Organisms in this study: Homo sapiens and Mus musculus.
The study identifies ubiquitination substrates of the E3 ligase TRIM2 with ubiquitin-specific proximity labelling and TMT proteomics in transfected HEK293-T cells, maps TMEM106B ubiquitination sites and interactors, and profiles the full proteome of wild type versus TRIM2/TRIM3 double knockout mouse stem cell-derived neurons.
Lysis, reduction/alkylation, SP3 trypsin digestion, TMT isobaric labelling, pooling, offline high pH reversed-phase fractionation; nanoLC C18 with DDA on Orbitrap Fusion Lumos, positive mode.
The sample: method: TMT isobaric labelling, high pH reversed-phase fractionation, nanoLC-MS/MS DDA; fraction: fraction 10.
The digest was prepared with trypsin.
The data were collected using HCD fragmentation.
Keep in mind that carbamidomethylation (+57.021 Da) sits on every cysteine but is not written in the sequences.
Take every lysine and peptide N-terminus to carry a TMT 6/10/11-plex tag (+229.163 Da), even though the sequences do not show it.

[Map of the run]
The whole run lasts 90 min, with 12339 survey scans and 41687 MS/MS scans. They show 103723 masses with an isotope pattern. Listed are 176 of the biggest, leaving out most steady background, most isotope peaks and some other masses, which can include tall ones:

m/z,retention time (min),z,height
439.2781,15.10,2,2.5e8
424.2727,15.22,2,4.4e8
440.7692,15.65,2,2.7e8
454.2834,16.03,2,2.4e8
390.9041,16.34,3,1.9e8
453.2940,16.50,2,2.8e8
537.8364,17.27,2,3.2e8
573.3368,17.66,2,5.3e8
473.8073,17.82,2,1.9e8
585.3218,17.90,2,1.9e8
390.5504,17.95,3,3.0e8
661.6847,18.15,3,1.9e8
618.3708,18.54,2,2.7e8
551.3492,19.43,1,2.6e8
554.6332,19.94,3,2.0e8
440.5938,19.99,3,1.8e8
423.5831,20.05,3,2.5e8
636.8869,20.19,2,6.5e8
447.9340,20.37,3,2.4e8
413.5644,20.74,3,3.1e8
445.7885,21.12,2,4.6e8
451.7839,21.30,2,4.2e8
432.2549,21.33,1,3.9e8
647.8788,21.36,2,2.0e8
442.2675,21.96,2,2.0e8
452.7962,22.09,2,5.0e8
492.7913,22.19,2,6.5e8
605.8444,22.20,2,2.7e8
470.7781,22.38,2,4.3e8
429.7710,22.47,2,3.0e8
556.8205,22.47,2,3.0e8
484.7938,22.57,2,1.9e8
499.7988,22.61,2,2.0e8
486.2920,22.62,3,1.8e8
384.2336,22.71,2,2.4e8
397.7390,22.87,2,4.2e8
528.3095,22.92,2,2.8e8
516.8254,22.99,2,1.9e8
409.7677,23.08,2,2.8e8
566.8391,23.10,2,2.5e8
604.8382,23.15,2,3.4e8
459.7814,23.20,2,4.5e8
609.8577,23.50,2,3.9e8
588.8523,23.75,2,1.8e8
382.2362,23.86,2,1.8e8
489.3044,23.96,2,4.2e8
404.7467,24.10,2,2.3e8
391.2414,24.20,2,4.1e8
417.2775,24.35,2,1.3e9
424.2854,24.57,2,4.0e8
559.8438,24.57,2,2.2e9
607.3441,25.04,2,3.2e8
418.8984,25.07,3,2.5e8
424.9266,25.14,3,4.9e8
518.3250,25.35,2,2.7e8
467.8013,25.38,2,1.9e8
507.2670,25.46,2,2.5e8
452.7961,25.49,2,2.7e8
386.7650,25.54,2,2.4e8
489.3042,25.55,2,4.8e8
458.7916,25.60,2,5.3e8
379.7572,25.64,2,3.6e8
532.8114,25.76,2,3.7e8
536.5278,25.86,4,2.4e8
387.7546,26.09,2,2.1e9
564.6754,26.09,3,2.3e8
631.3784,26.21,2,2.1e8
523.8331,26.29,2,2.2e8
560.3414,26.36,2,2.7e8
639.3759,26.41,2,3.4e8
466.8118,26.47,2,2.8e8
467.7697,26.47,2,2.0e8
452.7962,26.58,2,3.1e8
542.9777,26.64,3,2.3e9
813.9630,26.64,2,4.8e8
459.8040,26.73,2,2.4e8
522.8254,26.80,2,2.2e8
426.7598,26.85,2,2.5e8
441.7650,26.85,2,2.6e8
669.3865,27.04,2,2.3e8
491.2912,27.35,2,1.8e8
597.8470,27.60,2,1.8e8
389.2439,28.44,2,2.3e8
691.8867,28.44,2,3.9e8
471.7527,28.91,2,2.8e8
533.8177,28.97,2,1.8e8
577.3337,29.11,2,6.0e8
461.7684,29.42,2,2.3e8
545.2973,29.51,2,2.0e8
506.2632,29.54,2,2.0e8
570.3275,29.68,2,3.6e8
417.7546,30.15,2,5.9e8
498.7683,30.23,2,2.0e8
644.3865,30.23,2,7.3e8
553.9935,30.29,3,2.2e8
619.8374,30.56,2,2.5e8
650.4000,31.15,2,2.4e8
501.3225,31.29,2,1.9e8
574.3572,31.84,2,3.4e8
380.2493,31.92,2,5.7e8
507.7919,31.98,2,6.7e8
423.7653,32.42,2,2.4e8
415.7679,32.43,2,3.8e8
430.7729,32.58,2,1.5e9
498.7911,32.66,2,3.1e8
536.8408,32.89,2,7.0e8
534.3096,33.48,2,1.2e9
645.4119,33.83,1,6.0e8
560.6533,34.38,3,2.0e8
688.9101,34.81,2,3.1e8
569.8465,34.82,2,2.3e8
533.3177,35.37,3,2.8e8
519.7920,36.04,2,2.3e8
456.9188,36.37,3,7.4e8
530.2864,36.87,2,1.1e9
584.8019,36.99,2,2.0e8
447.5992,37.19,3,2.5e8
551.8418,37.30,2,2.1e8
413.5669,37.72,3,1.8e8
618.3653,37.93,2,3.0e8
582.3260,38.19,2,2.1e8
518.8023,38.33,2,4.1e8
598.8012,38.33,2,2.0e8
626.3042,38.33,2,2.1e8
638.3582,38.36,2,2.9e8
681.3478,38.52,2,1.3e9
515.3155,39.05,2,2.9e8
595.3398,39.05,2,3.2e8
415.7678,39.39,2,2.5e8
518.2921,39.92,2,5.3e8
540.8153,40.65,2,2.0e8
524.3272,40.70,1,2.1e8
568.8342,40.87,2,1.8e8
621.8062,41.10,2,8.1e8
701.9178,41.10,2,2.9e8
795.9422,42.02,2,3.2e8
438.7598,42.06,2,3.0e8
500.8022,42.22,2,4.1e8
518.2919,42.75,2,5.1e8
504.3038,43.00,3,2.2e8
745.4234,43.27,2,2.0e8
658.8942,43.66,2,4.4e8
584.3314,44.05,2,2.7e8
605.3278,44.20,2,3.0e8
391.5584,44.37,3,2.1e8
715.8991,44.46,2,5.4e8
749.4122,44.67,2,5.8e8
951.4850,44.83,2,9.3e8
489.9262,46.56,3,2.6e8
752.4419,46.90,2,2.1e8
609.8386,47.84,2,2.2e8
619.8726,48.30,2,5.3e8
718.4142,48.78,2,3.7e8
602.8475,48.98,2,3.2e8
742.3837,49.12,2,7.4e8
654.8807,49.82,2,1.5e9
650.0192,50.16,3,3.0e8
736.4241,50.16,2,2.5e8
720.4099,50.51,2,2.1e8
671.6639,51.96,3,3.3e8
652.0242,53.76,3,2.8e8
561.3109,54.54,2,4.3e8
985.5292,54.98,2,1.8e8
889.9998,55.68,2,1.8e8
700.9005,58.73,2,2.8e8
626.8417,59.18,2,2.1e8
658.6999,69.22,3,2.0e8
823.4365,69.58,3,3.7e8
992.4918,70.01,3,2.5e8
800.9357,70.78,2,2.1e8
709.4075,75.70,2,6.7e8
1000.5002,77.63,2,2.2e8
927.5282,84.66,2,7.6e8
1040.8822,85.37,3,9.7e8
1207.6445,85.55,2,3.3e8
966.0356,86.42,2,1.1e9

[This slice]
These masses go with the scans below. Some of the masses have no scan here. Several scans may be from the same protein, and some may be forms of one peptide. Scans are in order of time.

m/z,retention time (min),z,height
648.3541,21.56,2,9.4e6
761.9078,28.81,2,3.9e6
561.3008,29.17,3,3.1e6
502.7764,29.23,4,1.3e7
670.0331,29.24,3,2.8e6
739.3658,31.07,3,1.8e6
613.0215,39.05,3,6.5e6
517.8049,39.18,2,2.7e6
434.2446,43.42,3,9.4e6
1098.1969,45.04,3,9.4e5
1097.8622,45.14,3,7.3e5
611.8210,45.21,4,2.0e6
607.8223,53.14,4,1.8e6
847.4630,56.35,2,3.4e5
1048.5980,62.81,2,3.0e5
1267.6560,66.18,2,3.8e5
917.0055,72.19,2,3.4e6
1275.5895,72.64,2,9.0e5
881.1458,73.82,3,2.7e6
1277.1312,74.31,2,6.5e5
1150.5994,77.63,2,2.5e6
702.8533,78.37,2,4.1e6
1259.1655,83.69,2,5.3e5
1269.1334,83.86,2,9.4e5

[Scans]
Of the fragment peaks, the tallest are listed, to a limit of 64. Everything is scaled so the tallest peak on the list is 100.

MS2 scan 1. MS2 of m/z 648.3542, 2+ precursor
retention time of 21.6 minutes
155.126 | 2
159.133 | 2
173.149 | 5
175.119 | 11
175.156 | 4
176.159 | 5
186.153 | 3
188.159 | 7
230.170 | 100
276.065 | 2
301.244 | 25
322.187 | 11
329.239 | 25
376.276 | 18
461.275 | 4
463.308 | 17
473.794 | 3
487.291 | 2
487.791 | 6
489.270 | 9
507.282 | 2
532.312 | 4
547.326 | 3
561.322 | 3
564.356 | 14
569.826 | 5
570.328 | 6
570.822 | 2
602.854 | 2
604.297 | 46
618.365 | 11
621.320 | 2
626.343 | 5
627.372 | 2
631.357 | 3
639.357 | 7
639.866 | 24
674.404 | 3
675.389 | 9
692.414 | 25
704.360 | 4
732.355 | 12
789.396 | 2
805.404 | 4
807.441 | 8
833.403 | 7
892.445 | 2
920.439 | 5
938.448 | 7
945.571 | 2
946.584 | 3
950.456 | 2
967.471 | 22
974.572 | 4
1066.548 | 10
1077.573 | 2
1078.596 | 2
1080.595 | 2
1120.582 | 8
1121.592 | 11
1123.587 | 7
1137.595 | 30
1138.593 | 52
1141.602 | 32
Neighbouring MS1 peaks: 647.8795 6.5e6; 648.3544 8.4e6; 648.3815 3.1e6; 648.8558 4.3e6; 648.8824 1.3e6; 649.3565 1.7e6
Match: VCDQTSK
Conf.: 99%
Source protein: Transcriptional regulator ATRX (Atrx, Q61687)
Peak labels:
whole tag: 230.170
b3: 604.297
y4: 692.414
a1: 301.244
b1: 329.239
y6: 967.471
y1: 376.276
y2: 463.308
y3: 564.356
b4: 732.355
y4-NH3: 675.389
b2: 489.270
y5: 807.441
b5: 833.403
b6: 920.439
a2: 461.275
a5: 805.404
a4: 704.360
y4-H2O: 674.404
y3-NH3: 547.326
a6: 892.445

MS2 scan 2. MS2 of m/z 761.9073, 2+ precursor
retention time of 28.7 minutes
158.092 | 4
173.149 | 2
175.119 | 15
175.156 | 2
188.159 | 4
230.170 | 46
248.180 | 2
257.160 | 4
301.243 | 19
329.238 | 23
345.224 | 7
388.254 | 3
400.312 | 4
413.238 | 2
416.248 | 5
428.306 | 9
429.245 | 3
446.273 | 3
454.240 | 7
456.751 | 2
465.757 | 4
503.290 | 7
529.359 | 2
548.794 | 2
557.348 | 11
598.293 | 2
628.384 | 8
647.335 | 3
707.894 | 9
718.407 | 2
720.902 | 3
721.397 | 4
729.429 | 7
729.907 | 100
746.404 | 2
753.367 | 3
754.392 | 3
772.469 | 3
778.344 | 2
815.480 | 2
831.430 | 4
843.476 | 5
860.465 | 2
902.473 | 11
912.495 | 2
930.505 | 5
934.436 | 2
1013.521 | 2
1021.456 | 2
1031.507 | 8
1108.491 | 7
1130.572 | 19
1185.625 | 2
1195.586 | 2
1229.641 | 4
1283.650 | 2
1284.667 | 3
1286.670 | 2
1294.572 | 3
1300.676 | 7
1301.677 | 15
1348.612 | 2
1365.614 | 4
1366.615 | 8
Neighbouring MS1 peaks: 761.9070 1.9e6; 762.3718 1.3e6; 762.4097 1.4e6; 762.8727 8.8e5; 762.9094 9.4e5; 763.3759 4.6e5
Match: VVEATNSM(+15.99)TAVR
Conf.: 99%
Source protein: Transcriptional regulator ATRX (Atrx, Q61687)
Peak labels:
p-CH4SO^2+: 729.907
whole tag: 230.170
b1: 329.238
a1: 301.243
y11-CH4SO: 1130.572
y1: 175.119
b3: 557.348
y9-CH4SO: 902.473
b2: 428.306
y10-CH4SO: 1031.507
b4: 628.384
y3: 345.224
b5: 729.429
b6: 843.476
b7: 930.505
a2: 400.312
y8-CH4SO: 831.430
y2-NH3: 257.160
y1-NH3: 158.092
y4: 446.273
y4-NH3: 429.245
a3: 529.359
b7-H2O: 912.495
b10-CH4SO: 1185.625
a6: 815.480

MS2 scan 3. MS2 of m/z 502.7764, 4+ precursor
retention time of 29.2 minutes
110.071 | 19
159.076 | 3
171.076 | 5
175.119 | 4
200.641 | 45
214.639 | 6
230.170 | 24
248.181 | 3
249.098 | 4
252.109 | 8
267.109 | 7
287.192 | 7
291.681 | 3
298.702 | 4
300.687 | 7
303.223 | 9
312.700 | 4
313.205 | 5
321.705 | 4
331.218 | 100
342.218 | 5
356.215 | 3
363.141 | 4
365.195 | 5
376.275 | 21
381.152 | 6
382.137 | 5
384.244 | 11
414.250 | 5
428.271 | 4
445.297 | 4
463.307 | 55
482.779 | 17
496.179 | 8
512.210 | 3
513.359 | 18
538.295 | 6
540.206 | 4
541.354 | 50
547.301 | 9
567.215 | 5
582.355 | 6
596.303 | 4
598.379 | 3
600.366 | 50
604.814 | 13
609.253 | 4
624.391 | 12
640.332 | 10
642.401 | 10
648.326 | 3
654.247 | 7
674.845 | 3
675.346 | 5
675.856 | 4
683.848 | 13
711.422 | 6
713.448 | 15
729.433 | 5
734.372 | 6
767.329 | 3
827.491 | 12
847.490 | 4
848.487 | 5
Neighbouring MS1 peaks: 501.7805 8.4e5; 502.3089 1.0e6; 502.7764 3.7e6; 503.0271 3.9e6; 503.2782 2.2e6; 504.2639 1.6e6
Match: TPLTSADEHNIHSK
Conf.: 99%
Source protein: Centrosomal protein of 170 kDa (Cep170, Q6A065)
Peak labels:
b1: 331.218
y2: 463.307
b3: 541.354
y3: 600.366
whole tag: 230.170
y1: 376.275
immonium H: 110.071
a3: 513.359
y6^2+: 482.779
y4: 713.448
y10^2+: 683.848
y8^2+: 604.814
b4-H2O: 624.391
y5: 827.491
b4: 642.401
y9^2+: 640.332
a1: 303.223
y7^2+: 547.301
int(HN): 252.109
int(DEHN): 496.179
y3^2+: 300.687
int(EH): 267.109
y7-H2O^2+: 538.295
y11^2+: 734.372
b5-H2O: 711.422
int(EHN): 381.152
y3-H2O: 582.355
y5^2+: 414.250
int(DEH): 382.137
int(HNI): 365.195
y10-H2O^2+ iso1: 675.346
b5: 729.433
b2: 428.271
int(EH-H2O): 249.098
y2-H2O: 445.297
int(EHN-H2O): 363.141
y8-NH3^2+: 596.303
y10-H2O^2+: 674.845
int(SA): 159.076
b10^2+: 648.326
y3-H2O^2+: 291.681

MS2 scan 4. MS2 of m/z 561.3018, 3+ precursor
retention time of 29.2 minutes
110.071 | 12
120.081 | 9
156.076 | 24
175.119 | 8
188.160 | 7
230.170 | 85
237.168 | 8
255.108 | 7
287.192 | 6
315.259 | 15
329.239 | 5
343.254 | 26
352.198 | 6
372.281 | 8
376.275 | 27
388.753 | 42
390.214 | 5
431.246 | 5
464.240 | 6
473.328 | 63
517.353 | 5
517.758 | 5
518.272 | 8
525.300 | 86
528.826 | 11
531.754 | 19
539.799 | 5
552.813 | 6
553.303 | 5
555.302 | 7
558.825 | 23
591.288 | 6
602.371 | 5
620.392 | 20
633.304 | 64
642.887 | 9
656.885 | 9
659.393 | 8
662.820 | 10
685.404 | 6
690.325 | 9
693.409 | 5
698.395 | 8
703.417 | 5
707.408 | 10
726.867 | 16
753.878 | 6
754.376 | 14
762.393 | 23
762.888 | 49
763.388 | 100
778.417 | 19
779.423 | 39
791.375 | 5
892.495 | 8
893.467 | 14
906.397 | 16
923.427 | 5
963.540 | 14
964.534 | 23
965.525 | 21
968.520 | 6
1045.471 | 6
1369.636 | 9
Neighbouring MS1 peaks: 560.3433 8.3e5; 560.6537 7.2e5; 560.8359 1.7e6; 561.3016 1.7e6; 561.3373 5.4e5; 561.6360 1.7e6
Match: GGSSDGTDRFPK
Conf.: 99%
Source protein: Transcriptional regulator ATRX (Atrx, Q61687)
Peak labels:
y7^2+: 525.300
whole tag: 230.170
b5: 633.304
y2: 473.328
y4^2+: 388.753
y1: 376.275
y3: 620.392
b9^2+: 531.754
b8: 906.397
immonium F: 120.081
b6: 690.325
b4: 518.272
y2^2+: 237.168
p-H2O^3+: 555.302
b9-NH3: 1045.471
b1: 287.192
b3: 431.246
b7: 791.375

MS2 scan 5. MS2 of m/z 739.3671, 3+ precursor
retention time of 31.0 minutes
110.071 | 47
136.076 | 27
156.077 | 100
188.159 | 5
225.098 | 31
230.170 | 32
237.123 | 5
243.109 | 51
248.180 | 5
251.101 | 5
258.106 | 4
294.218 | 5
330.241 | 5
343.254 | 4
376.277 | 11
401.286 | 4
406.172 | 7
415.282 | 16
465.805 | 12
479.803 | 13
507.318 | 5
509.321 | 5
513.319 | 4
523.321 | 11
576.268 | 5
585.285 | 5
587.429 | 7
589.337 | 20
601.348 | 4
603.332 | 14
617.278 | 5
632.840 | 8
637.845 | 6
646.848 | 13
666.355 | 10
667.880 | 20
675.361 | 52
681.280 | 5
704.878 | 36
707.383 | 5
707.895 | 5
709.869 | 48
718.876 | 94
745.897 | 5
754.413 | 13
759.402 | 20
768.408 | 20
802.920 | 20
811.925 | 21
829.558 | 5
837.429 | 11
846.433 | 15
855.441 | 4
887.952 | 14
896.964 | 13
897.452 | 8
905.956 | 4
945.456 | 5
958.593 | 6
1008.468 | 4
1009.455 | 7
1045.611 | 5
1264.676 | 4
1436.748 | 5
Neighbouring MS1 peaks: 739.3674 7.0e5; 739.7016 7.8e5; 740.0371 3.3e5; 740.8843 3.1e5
Match: KLEESCSGSVSSTYSH
Conf.: 99%
Source protein: Transcriptional regulator ATRX (Atrx, Q61687)
Peak labels:
y1: 156.077
b9^2+: 718.876
b8^2+: 675.361
y2: 243.109
b9-H2O^2+: 709.869
immonium H: 110.071
whole tag: 230.170
y2-H2O: 225.098
immonium Y: 136.076
b11^2+: 811.925
b10-H2O^2+: 759.402
b10^2+: 768.408
b11-H2O^2+: 802.920
b3^2+: 415.282
b12-H2O^2+: 846.433
b6^2+: 603.332
b13-H2O^2+: 896.964
b4^2+: 479.803
b7^2+: 646.848
b5^2+: 523.321
b8-H2O^2+: 666.355
b13-NH3^2+: 897.452
b1: 587.429
y3: 406.172
b7-H2O^2+: 637.845
b4: 958.593
b9: 1436.748
b1^2+: 294.218
b3: 829.558
y6: 681.280
int(YS): 251.101
b12^2+: 855.441
b13^2+: 905.956

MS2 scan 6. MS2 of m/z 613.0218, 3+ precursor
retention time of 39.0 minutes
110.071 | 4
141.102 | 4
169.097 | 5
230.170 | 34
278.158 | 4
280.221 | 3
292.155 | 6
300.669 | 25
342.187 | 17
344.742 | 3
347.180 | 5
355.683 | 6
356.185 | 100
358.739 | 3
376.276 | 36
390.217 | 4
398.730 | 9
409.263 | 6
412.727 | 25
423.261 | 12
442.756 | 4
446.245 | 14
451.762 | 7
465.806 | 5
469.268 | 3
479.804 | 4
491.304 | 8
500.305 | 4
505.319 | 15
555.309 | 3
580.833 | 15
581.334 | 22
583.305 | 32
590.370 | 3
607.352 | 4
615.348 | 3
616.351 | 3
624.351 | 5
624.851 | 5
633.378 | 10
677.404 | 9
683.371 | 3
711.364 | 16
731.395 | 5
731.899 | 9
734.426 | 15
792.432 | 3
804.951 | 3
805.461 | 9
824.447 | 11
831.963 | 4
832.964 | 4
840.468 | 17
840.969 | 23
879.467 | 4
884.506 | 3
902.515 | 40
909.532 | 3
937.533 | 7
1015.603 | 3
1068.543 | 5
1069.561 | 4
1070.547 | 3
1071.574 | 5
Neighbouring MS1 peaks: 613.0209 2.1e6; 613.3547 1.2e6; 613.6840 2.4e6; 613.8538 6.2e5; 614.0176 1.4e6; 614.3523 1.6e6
Match: KEELSDSVDK
Conf.: 99%
Source protein: Transcriptional regulator ATRX (Atrx, Q61687)
Peak labels:
y1: 376.276
whole tag: 230.170
b6^2+: 580.833
b3^2+: 423.261
y4: 677.404
b9^2+ iso1: 731.899
y2: 491.304
b7^2+ iso1: 624.851
b7^2+: 624.351
b9^2+: 731.395
b4^2+: 479.804
p-NH3^3+: 607.352
y6: 879.467
y5: 792.432
b7-H2O^2+: 615.348
y3: 590.370
b2^2+: 358.739
Likely interfering peptide: TDHQLLPATQEK (3+), giving b2 446.245, y2 505.319, b3 583.305, y3 633.378, b4 711.364, y4 734.426, y5 805.461, b5 824.447, y6 902.515, b6 937.533, y7 1015.603

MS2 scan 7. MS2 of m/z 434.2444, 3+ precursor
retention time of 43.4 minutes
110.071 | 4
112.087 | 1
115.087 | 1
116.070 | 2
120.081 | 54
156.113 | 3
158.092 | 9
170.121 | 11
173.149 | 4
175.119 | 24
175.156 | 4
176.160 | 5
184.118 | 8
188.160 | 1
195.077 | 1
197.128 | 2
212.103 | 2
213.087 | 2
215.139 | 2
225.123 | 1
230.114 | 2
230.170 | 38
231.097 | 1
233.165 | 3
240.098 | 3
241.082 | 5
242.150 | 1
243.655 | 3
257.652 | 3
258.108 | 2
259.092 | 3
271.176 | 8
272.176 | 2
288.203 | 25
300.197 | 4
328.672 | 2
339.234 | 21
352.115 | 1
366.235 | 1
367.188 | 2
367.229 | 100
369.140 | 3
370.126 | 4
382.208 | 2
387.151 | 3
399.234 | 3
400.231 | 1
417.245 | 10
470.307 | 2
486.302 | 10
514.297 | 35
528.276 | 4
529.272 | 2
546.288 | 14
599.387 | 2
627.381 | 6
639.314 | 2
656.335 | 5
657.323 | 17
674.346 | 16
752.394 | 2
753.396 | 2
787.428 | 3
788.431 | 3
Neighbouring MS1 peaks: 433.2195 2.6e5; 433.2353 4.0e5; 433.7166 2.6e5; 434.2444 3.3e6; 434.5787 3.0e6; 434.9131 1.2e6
Match: HFLQEELR
Conf.: 99%
Source protein: GRAM domain-containing protein 4 (Gramd4, Q8CB44)
Peak labels:
b1: 367.229
immonium F: 120.081
whole tag: 230.170
b2: 514.297
y2: 288.203
y1: 175.119
a1: 339.234
y5-NH3: 657.323
y5: 674.346
y4: 546.288
a2: 486.302
y3: 417.245
y1-NH3: 158.092
y2-NH3: 271.176
b1^2+: 184.118
b3: 627.381
int(EE-H2O): 241.082
y5-H2O: 656.335
y4-H2O: 528.276
immonium H: 110.071
y6 iso1: 788.431
y6: 787.428
b2^2+: 257.652
y3-H2O: 399.234
int(QEE): 387.151
int(EE): 259.092
int(QE-H2O): 240.098
int(QEE-H2O): 369.140
int(QE): 258.108
y5-H2O^2+: 328.672
int(QE-CO): 230.114
a3: 599.387
immonium R-NH3: 112.087
int(EE-CO): 231.097
int(LQ): 242.150

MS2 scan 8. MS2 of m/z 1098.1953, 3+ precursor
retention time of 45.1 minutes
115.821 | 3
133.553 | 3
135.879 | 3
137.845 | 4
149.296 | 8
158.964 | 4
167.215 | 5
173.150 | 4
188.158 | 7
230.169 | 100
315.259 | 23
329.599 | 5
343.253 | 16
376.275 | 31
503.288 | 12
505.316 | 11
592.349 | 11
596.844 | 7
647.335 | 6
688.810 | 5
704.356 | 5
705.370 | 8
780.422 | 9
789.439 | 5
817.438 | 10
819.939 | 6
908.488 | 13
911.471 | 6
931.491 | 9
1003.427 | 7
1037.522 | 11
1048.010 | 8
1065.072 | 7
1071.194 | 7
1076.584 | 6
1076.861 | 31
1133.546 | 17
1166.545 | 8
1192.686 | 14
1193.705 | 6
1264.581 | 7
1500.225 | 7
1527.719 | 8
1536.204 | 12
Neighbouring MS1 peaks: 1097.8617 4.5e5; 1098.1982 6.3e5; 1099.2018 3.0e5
Match: ICGSGLNSDMM(+15.99)ENNKEEGASTSEK via the M+1 peak
Conf.: 85%
Other candidates: ICGSGLNSDM(+15.99)MENNKEEGASTSEK via the M+1 peak [5%]
Source protein: Transcriptional regulator ATRX (Atrx, Q61687)
Peak labels under the best match:
whole tag: 230.169
y1: 376.275
a1: 315.259
b9: 1133.546
b1: 343.253
y7: 908.488
b2: 503.288
y3: 592.349
y8: 1037.522
y2: 505.316
b6: 817.438
y5: 780.422
b7: 931.491
b10: 1264.581
b4: 647.335
b5: 704.356

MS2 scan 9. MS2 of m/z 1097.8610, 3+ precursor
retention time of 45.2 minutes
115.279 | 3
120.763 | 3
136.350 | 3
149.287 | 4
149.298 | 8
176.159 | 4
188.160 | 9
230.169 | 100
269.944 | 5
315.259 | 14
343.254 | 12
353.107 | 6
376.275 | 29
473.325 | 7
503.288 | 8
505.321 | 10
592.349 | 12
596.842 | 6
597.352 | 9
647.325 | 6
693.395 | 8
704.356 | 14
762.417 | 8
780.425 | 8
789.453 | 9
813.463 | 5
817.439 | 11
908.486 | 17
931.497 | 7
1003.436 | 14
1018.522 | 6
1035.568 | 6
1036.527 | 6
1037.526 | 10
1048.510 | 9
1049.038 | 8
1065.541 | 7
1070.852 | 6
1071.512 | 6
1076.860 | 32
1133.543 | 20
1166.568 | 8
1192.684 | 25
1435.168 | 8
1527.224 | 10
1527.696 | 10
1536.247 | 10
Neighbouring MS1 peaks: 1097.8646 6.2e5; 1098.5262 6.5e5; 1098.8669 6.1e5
Match: ICGSGLNSDMM(+15.99)ENNKEEGASTSEK
Conf.: 50%
Other candidates: ICGSGLNSDM(+15.99)MENNKEEGASTSEK [45%]
Source protein: Transcriptional regulator ATRX (Atrx, Q61687)
Peak labels under the best match:
whole tag: 230.169
y1: 376.275
b9: 1133.543
y7: 908.486
a1: 315.259
b5: 704.356
b1: 343.254
y3: 592.349
b6: 817.439
y2: 505.321
y8: 1037.526
y9: 1166.568
y5: 780.425
y4: 693.395
y10^2+: 762.417
b2: 503.288
b7: 931.497
b8: 1018.522
y15-NH3^2+: 1071.512

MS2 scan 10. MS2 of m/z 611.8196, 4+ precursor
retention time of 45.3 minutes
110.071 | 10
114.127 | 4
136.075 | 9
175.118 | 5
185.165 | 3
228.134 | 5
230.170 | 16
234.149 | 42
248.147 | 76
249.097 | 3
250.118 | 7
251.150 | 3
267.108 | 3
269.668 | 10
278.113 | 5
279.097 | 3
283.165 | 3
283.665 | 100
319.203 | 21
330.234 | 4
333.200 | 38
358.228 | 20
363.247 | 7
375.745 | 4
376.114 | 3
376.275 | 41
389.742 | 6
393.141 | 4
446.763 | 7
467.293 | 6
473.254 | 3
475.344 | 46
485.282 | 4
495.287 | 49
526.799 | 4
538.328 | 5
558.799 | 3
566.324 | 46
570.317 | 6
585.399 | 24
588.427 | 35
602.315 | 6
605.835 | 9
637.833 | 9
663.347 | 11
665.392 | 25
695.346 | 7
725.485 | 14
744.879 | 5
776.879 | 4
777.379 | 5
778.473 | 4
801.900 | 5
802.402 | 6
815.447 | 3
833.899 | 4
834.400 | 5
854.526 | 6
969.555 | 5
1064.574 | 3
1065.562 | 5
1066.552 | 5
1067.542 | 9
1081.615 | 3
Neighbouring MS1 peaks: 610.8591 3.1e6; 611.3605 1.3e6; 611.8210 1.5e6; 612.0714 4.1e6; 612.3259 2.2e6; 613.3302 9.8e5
Match: QHAVINYDASM(+15.99)DEHLVK
Conf.: 99%
Source protein: Centrosomal protein of 170 kDa (Cep170, Q6A065)
Peak labels:
b3^2+: 283.665
b2^2+: 248.147
b2: 495.287
y2: 475.344
b3: 566.324
y1: 376.275
b4^2+: 333.200
y3: 588.427
b4: 665.392
b1: 358.228
whole tag: 230.170
y4: 725.485
y10-CH4SO^2+: 663.347
immonium H: 110.071
immonium Y: 136.075
y9-CH4SO^2+: 605.835
y9^2+: 637.833
y10^2+: 695.346
y4^2+: 363.247
b6^2+: 446.763
int(NY-CO): 250.118
y8^2+: 602.315
a2: 467.293
y5: 854.526
y12-CH4SO^2+ iso1: 802.402
b5^2+: 389.742
y8-CH4SO^2+: 570.317
y6: 969.555
y11^2+ iso1: 777.379
y11-CH4SO^2+: 744.879
a3: 538.328
y12^2+ iso1: 834.400
int(NY): 278.113
int(IN): 228.134
y12-CH4SO^2+: 801.900
y11^2+: 776.879
y12^2+: 833.899
b5: 778.473
y7-CH4SO^2+: 526.799
int(NYD): 393.141
a1: 330.234
y6^2+: 485.282
int(EH): 267.108
int(YD): 279.097
y7^2+: 558.799
int(HL): 251.150
int(EH-H2O): 249.097

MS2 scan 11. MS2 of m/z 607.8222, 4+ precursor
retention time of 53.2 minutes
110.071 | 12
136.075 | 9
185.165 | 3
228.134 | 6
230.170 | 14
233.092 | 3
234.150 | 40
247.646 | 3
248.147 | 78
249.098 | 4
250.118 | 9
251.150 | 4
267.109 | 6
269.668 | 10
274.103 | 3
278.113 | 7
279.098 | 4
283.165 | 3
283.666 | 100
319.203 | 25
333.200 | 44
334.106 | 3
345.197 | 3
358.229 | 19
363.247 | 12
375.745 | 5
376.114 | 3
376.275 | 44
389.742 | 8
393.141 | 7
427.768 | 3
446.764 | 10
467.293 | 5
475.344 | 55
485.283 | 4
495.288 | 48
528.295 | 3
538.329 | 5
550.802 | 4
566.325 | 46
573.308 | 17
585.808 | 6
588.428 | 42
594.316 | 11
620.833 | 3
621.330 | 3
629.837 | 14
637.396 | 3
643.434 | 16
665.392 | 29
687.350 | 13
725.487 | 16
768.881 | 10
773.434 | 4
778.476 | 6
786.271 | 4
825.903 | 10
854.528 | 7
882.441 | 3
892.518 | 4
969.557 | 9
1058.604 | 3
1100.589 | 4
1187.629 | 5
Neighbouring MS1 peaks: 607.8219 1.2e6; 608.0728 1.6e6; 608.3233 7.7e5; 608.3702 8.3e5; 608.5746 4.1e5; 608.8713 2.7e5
Compared with scan 10, the neutral mass is about 15.99 Da lighter. The peaks in common include that scan's y1, y2, y3, y4, y4^2+, y5, y6 and y6^2+. Shifted by that mass, divided by the ion's charge: that scan's y7^2+ to 550.802, y8^2+ to 594.316, y9^2+ to 629.837, y10^2+ to 687.350, y11^2+ to 768.881.
Match: QHAVINYDASMDEHLVK
Conf.: 99%
Source protein: Centrosomal protein of 170 kDa (Cep170, Q6A065)
Peak labels:
b3^2+: 283.666
b2^2+: 248.147
y2: 475.344
b2: 495.288
b3: 566.325
y1: 376.275
b4^2+: 333.200
y3: 588.428
b4: 665.392
b1: 358.229
y4: 725.487
y9^2+: 629.837
whole tag: 230.170
y10^2+: 687.350
immonium H: 110.071
y4^2+: 363.247
y8^2+: 594.316
y12^2+: 825.903
b6^2+: 446.764
y11^2+: 768.881
int(NY-CO): 250.118
immonium Y: 136.075
y6: 969.557
b5^2+: 389.742
y5: 854.528
int(NY): 278.113
int(NYD): 393.141
int(EH): 267.109
b5: 778.476
int(IN): 228.134
b8^2+: 585.808
a3: 538.329
a2: 467.293
y8: 1187.629
y7: 1100.589
int(EH-H2O): 249.098
y6^2+: 485.283
int(YD): 279.098
y7^2+: 550.802
b6: 892.518
int(HL): 251.150
y5^2+: 427.768
y13^2+: 882.441
int(MDE): 376.114
b9^2+: 621.330
int(DAS): 274.103
a4: 637.396
int(SMD): 334.106
b7^2+: 528.295
y9-H2O^2+: 620.833

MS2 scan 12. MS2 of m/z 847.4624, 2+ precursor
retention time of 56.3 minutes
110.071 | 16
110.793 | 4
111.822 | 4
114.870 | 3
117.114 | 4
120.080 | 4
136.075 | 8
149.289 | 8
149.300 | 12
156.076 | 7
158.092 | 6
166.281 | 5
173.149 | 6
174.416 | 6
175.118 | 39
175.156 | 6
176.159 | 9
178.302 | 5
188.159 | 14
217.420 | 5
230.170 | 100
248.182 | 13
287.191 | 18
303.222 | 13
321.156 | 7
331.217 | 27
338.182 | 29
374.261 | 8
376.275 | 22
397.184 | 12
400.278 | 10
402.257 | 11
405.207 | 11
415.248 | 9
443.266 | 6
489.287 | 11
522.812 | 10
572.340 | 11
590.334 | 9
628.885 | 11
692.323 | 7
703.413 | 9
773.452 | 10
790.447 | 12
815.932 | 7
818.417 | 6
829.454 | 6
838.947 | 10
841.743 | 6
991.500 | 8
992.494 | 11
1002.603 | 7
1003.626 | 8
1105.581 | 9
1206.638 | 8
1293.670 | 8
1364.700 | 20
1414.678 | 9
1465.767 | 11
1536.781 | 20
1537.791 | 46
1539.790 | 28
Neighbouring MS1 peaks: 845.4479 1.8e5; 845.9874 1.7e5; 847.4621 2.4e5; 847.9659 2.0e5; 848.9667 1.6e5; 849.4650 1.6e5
Match: TASTISLVTGETER
Conf.: 99%
Source protein: Centrosomal protein of 170 kDa (Cep170, Q6A065)
Peak labels:
whole tag: 230.170
y1: 175.118
b1: 331.217
a1: 303.222
b6: 790.447
y3: 405.207
b2: 402.257
b3: 489.287
p-NH3^2+: 838.947
b4: 590.334
b5: 703.413
y9: 991.500
a2: 374.261
y6: 692.323
b8: 1002.603
y1-NH3: 158.092

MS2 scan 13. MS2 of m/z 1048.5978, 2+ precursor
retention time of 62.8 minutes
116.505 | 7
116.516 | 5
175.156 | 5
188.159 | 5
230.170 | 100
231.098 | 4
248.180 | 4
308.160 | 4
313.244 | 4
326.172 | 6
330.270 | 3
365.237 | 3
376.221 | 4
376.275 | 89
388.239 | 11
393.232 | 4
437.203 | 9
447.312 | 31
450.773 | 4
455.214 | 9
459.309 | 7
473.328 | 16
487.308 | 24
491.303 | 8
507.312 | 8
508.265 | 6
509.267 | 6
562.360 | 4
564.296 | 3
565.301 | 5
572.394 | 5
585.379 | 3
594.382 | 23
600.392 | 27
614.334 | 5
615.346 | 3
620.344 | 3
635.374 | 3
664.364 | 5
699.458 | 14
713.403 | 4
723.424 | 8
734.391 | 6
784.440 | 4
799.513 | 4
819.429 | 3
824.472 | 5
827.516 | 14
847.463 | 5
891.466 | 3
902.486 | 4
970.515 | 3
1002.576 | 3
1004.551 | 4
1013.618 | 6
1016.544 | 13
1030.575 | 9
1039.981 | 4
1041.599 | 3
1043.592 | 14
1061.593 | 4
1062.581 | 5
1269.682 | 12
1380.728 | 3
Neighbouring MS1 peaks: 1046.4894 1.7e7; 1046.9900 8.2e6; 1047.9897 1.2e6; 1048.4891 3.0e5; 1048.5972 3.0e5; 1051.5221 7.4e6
Match: GTVIVQPEPVLNEDK
Conf.: 99%
Source protein: Transcriptional regulator ATRX (Atrx, Q61687)
Peak labels:
whole tag: 230.170
y1: 376.275
b4: 600.392
b3: 487.308
y7: 1043.592
b5: 699.458
b6: 827.516
y9: 1269.682
b2: 388.239
y2: 491.303
a3: 459.309
y4: 734.391
int(EPV): 326.172
y5: 847.463
a4: 572.394
int(EPV-H2O): 308.160
y3: 620.344
y10-NH3: 1380.728

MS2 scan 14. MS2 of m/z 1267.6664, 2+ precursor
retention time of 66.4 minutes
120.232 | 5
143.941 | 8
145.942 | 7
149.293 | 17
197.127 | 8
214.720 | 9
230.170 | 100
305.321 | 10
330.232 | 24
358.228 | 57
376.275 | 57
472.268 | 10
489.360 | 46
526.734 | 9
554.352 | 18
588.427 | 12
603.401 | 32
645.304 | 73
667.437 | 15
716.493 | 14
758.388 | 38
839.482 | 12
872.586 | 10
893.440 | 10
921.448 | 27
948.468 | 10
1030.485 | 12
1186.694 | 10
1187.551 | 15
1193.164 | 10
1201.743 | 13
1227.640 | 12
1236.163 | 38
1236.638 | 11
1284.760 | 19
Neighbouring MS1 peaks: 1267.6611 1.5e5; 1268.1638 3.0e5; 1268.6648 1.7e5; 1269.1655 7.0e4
Match: QPVIGDQNSDSDEM(+15.99)LAVLK via the M+1 peak
Conf.: 90%
Source protein: Transcriptional regulator ATRX (Atrx, Q61687)
Peak labels:
whole tag: 230.170
y1: 376.275
b1: 358.228
y2: 489.360
a1: 330.232
b3: 554.352
b4: 667.437
b6: 839.482
y3: 588.427
y9-CH4SO: 1186.694

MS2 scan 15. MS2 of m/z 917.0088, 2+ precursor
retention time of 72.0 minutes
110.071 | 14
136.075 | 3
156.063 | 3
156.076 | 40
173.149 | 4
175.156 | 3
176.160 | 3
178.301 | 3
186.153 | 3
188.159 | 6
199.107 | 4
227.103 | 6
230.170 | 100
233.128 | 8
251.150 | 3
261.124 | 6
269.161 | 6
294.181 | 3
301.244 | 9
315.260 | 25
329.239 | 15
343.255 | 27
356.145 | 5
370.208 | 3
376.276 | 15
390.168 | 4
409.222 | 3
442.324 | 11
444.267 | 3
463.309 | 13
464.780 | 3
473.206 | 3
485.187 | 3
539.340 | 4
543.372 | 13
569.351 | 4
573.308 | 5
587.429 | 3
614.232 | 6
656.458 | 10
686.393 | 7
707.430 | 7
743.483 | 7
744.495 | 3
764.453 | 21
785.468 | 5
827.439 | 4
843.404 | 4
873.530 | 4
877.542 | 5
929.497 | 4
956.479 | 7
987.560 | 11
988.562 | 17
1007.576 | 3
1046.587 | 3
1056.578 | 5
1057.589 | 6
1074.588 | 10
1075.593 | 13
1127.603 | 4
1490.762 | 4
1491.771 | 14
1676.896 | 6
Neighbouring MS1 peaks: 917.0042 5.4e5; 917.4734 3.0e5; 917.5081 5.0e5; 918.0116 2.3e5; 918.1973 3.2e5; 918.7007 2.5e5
Match: LPEEEEIGPFSK
Conf.: 99%
Source protein: Transcriptional regulator ATRX (Atrx, Q61687)
Peak labels:
whole tag: 230.170
b1: 343.255
a1: 315.260
y5: 764.453
y7-H2O: 988.562
y1: 376.276
y2: 463.309
y4: 707.430
b6: 956.479
int(PEEEE): 614.232
int(PEE): 356.145
y6: 877.542
b3: 569.351
b5: 827.439
y11: 1490.762
int(PEEE): 485.187

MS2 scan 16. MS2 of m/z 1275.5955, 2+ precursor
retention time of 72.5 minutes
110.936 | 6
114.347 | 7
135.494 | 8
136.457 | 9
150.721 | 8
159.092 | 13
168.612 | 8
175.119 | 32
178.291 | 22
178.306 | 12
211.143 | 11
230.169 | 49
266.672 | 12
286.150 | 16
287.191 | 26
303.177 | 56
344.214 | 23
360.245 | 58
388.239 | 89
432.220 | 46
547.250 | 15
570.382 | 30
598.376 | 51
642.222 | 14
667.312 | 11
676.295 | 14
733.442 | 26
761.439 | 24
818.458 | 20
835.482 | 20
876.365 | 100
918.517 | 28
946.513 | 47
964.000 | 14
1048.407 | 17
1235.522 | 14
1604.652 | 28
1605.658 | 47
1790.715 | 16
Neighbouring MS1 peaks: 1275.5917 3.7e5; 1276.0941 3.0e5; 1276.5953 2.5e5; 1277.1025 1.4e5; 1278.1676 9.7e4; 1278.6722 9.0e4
Match: GTPLYGQPSWWGDAEEDEQR
Conf.: 99%
Source protein: Centrosomal protein of 170 kDa (Cep170, Q6A065)
Peak labels:
y7: 876.365
b2: 388.239
a2: 360.245
y2: 303.177
b4: 598.376
whole tag: 230.169
b7: 946.513
y13 iso1: 1605.658
y3: 432.220
y1: 175.119
a4: 570.382
a7: 918.517
y13: 1604.652
b1: 287.191
a5: 733.442
b5: 761.439
b6: 818.458
y9: 1048.407
y2-NH3: 286.150
y4: 547.250
y5: 676.295
immonium W: 159.092
int(PL): 211.143

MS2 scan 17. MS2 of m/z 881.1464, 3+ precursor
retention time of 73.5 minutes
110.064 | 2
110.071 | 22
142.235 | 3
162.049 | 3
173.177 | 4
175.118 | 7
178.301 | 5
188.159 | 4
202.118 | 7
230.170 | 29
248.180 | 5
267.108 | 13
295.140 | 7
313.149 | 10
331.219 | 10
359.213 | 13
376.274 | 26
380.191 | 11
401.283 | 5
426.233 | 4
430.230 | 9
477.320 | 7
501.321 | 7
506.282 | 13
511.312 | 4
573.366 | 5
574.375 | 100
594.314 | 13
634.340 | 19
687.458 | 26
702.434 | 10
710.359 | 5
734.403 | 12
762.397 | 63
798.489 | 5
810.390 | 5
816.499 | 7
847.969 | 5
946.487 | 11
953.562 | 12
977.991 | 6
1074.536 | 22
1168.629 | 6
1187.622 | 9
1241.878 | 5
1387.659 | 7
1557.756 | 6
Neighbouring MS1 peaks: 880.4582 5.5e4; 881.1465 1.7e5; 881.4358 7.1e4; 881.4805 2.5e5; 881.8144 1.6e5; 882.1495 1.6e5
Match: EFQQPSQIAESTIHEIPTK
Conf.: 99%
Source protein: Centrosomal protein of 170 kDa (Cep170, Q6A065)
Peak labels:
y3: 574.375
b4: 762.397
whole tag: 230.170
y4: 687.458
y1: 376.274
b7: 1074.536
immonium H: 110.071
b3: 634.340
b2: 506.282
b1: 359.213
int(HE): 267.108
y6: 953.562
a4: 734.403
int(IHE): 380.191
b6: 946.487
int(QPS): 313.149
a1: 331.219
b8: 1187.622
y5: 816.499
y2: 477.320
int(QPS-H2O): 295.140
b15^2+: 977.991
b12-H2O: 1557.756
y5-H2O: 798.489
int(PSQI): 426.233

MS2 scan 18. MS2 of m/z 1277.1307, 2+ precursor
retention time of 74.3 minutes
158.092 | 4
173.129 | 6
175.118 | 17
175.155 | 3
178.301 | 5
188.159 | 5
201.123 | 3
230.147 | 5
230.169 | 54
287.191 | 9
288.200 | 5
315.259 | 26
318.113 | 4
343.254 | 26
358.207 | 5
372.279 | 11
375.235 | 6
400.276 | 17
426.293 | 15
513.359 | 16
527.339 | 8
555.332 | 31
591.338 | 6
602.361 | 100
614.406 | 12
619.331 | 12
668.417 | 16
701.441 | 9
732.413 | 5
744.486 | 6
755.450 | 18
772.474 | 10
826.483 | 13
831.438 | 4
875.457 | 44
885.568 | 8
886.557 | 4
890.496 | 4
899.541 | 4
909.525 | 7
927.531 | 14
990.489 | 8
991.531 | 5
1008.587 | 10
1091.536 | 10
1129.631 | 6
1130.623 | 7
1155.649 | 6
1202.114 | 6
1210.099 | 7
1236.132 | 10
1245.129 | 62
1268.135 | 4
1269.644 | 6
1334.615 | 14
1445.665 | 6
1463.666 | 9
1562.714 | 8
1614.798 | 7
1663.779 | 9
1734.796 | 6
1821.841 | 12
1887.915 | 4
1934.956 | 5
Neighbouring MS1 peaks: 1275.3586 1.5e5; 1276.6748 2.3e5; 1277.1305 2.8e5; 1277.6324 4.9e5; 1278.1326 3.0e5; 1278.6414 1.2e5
Match: LM(+15.99)ELSATVENETDTGDAGVSLR
Conf.: 99%
Source protein: Centrosomal protein of 170 kDa (Cep170, Q6A065)
Peak labels:
y6: 602.361
p-CH4SO^2+: 1245.129
whole tag: 230.169
y9: 875.457
b3-CH4SO: 555.332
a1: 315.259
b1: 343.254
b5-CH4SO: 755.450
y1: 175.118
b4-CH4SO: 668.417
b2-CH4SO: 426.293
y13: 1334.615
b7-CH4SO: 927.531
b6-CH4SO: 826.483
b3: 619.331
y18: 1821.841
y11: 1091.536
y16: 1663.779
y14: 1463.666
y15: 1562.714
y10: 990.489
b13-CH4SO: 1614.798
a3: 591.338
b9-CH4SO: 1155.649
int(LS-CO): 173.129
y14-H2O: 1445.665
y3: 375.235
y17: 1734.796
b7: 991.531
y2: 288.200
y19: 1934.956
b4: 732.413
y3-NH3: 358.207
b6: 890.496
y1-NH3: 158.092
p-H2O^2+: 1268.135
int(LS): 201.123

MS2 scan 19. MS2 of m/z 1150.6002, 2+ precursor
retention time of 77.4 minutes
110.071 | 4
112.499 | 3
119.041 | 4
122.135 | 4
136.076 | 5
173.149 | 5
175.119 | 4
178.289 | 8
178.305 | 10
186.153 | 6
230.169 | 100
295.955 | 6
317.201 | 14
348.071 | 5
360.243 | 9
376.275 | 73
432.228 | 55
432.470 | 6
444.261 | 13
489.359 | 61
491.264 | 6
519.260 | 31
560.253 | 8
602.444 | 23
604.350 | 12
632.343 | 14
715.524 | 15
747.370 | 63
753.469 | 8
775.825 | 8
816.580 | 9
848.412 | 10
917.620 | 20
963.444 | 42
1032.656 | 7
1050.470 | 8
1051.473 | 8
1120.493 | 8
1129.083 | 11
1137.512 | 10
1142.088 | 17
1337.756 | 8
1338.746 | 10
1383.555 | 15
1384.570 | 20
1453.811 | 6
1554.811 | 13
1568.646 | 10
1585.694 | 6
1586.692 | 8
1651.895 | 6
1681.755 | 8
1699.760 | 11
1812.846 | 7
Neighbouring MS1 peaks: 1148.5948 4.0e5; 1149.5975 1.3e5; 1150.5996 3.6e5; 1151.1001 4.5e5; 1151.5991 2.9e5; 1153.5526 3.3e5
Match: SDSLDTDSSMDTTLILK
Conf.: 99%
Source protein: Centrosomal protein of 170 kDa (Cep170, Q6A065)
Peak labels:
whole tag: 230.169
y1: 376.275
b5: 747.370
y2: 489.359
b2: 432.228
b7: 963.444
b3: 519.260
y3: 602.444
y6: 917.620
p-NH3^2+: 1142.088
y4: 715.524
b11: 1383.555
b4: 632.343
b1: 317.201
a4: 604.350
b9: 1137.512
b6: 848.412
y5: 816.580
b8 iso1: 1051.473
y10: 1337.756
b8: 1050.470
y7: 1032.656
a3: 491.264

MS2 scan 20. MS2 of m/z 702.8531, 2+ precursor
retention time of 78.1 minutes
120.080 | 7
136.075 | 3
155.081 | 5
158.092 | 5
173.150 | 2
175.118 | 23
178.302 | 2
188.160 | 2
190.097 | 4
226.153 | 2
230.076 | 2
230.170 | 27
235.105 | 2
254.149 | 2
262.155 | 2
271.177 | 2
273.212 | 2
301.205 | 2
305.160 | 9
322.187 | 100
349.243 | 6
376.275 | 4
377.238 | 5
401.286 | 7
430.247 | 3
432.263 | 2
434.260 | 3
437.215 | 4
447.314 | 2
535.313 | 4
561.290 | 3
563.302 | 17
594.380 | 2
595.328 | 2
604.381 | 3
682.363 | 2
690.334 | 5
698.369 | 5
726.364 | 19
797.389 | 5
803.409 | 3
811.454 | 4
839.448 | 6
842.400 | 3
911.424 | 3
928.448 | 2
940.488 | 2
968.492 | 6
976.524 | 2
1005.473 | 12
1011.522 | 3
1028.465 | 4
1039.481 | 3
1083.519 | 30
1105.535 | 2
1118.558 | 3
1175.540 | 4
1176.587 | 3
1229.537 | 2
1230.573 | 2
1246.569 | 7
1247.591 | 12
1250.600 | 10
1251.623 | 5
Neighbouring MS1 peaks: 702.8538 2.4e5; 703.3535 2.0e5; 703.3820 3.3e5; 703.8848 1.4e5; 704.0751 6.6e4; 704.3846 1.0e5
Match: FGEYIEDFR
Conf.: 99%
Source protein: GRAM domain-containing protein 4 (Gramd4, Q8CB44)
Peak labels:
y2: 322.187
b7: 1083.519
whole tag: 230.170
y1: 175.118
b4: 726.364
b3: 563.302
y2-NH3: 305.160
immonium F: 120.080
b6: 968.492
b5: 839.448
a1: 349.243
y1-NH3: 158.092
b1: 377.238
a4: 698.369
y3: 437.215
y8: 1028.465
a5: 811.454
y6: 842.400
immonium Y: 136.075
b2: 434.260

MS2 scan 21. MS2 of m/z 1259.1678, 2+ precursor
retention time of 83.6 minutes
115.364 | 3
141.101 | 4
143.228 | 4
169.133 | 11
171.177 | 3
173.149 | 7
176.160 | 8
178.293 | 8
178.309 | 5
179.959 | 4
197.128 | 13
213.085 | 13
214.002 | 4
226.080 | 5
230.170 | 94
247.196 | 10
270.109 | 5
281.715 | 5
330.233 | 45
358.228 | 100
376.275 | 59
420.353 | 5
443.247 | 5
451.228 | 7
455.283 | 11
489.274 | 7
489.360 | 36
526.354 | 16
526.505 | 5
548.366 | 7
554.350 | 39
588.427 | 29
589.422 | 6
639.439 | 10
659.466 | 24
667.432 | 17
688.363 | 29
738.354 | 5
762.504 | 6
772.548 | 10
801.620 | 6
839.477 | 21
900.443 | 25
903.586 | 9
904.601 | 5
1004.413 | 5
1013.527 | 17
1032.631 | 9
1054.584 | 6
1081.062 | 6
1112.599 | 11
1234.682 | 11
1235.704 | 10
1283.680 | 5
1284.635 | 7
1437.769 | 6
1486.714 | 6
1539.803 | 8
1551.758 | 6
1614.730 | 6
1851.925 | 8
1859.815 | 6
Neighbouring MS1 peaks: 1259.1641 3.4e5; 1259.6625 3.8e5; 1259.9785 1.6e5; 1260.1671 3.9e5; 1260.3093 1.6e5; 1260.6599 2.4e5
Match: QPVIGDQNSDSDEMLAVLK
Conf.: 99%
Source protein: Transcriptional regulator ATRX (Atrx, Q61687)
Peak labels:
b1: 358.228
whole tag: 230.170
y1: 376.275
a1: 330.233
b3: 554.350
y2: 489.360
y3: 588.427
y4: 659.466
b6: 839.477
b4: 667.432
a3: 526.354
int(PV): 197.128
y9: 1234.682
int(PV-CO): 169.133
b2: 455.283
y5: 772.548
a4: 639.439
y7: 1032.631
y6: 903.586
b13: 1614.730
Likely interfering peptide: VCAQPDLVNETVTGLPDGAAPTGTEYETLTAK (3+), giving b4 688.363, b6 900.443, b7 1013.527, b8 1112.599, y12 1539.803

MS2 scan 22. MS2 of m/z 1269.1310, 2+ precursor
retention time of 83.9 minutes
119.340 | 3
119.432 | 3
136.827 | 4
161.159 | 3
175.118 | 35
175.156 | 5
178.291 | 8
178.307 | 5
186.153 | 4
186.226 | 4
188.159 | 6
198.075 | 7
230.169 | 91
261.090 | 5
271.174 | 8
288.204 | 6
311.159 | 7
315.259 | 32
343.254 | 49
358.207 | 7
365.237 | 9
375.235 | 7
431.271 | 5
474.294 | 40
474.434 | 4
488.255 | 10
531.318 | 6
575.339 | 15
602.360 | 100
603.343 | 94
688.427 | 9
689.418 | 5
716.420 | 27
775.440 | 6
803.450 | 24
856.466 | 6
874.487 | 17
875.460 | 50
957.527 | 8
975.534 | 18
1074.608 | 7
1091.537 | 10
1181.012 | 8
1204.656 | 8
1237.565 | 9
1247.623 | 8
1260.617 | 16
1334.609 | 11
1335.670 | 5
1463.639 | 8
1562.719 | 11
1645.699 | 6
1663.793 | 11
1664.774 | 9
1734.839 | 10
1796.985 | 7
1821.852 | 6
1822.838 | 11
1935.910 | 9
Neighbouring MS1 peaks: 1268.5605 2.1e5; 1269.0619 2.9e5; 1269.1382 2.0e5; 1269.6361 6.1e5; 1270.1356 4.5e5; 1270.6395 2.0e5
Against scan 18, the neutral mass is about 16.00 Da lighter. The peaks in common include that scan's y6, y9, y11, y13, y14, y15, y16 and y18. Moved by the same mass: scan 18's b3 to 603.343, b4 to 716.420, b6 to 874.487, b7 to 975.534.
Match: LMELSATVENETDTGDAGVSLR
Conf.: 99%
Source protein: Centrosomal protein of 170 kDa (Cep170, Q6A065)
Peak labels:
y6: 602.360
b3: 603.343
whole tag: 230.169
y9: 875.460
b1: 343.254
b2: 474.294
y1: 175.118
a1: 315.259
b4: 716.420
b5: 803.450
b7: 975.534
b6: 874.487
p-NH3^2+: 1260.617
a3: 575.339
y16: 1663.793
y13: 1334.609
y15: 1562.719
y11: 1091.537
y17: 1734.839
a4: 688.427
b16: 1935.910
b7-H2O: 957.527
y2-NH3: 271.174
y14: 1463.639
y3: 375.235
y3-NH3: 358.207
b8: 1074.608
y5: 531.318
y18: 1821.852
b6-H2O: 856.466
y2: 288.204
int(ME): 261.090

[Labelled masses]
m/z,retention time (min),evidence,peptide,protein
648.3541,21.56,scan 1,VCDQTSK,Atrx
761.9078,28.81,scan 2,VVEATNSM(+15.99)TAVR,Atrx
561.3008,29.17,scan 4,GGSSDGTDRFPK,Atrx
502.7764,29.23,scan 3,TPLTSADEHNIHSK,Cep170
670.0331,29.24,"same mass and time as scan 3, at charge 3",TPLTSADEHNIHSK,Cep170
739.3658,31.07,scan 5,KLEESCSGSVSSTYSH,Atrx
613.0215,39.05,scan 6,KEELSDSVDK,Atrx
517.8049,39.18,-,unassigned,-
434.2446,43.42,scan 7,HFLQEELR,Gramd4
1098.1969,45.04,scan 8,ICGSGLNSDMM(+15.99)ENNKEEGASTSEK via the M+1 peak (site uncertain),Atrx
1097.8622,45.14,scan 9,ICGSGLNSDMM(+15.99)ENNKEEGASTSEK (site uncertain),Atrx
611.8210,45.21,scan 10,QHAVINYDASM(+15.99)DEHLVK,Cep170
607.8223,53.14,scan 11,QHAVINYDASMDEHLVK,Cep170
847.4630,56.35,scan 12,TASTISLVTGETER,Cep170
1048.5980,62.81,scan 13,GTVIVQPEPVLNEDK,Atrx
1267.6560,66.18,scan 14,QPVIGDQNSDSDEM(+15.99)LAVLK via the M+1 peak,Atrx
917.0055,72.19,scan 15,LPEEEEIGPFSK,Atrx
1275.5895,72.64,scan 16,GTPLYGQPSWWGDAEEDEQR,Cep170
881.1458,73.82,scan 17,EFQQPSQIAESTIHEIPTK,Cep170
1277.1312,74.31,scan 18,LM(+15.99)ELSATVENETDTGDAGVSLR,Cep170
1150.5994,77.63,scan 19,SDSLDTDSSMDTTLILK,Cep170
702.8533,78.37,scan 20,FGEYIEDFR,Gramd4
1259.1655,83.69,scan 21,QPVIGDQNSDSDEMLAVLK,Atrx
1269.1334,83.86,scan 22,LMELSATVENETDTGDAGVSLR,Cep170

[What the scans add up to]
- Scans 1, 2, 4, 5, 6, 8, 9, 13, 14, 15 and 21: 9 peptides of Transcriptional regulator ATRX (Atrx, Q61687). These scans cover residues 47-70, 123-137, 307-313, 329-344, 709-727, 938-949, 999-1010, 1037-1046 and 2318-2329 of its 2476 residues.
- Scans 3, 10, 11, 12, 16, 17, 18, 19 and 22: 7 peptides of Centrosomal protein of 170 kDa (Cep170, Q6A065). These scans cover residues 42-58, 172-191, 246-264, 600-621, 870-886, 929-942 and 1044-1057 of its 1588 residues.
- Scans 7 and 20: 2 peptides of GRAM domain-containing protein 4 (Gramd4, Q8CB44). These scans cover residues 143-150 and 229-237 of its 633 residues.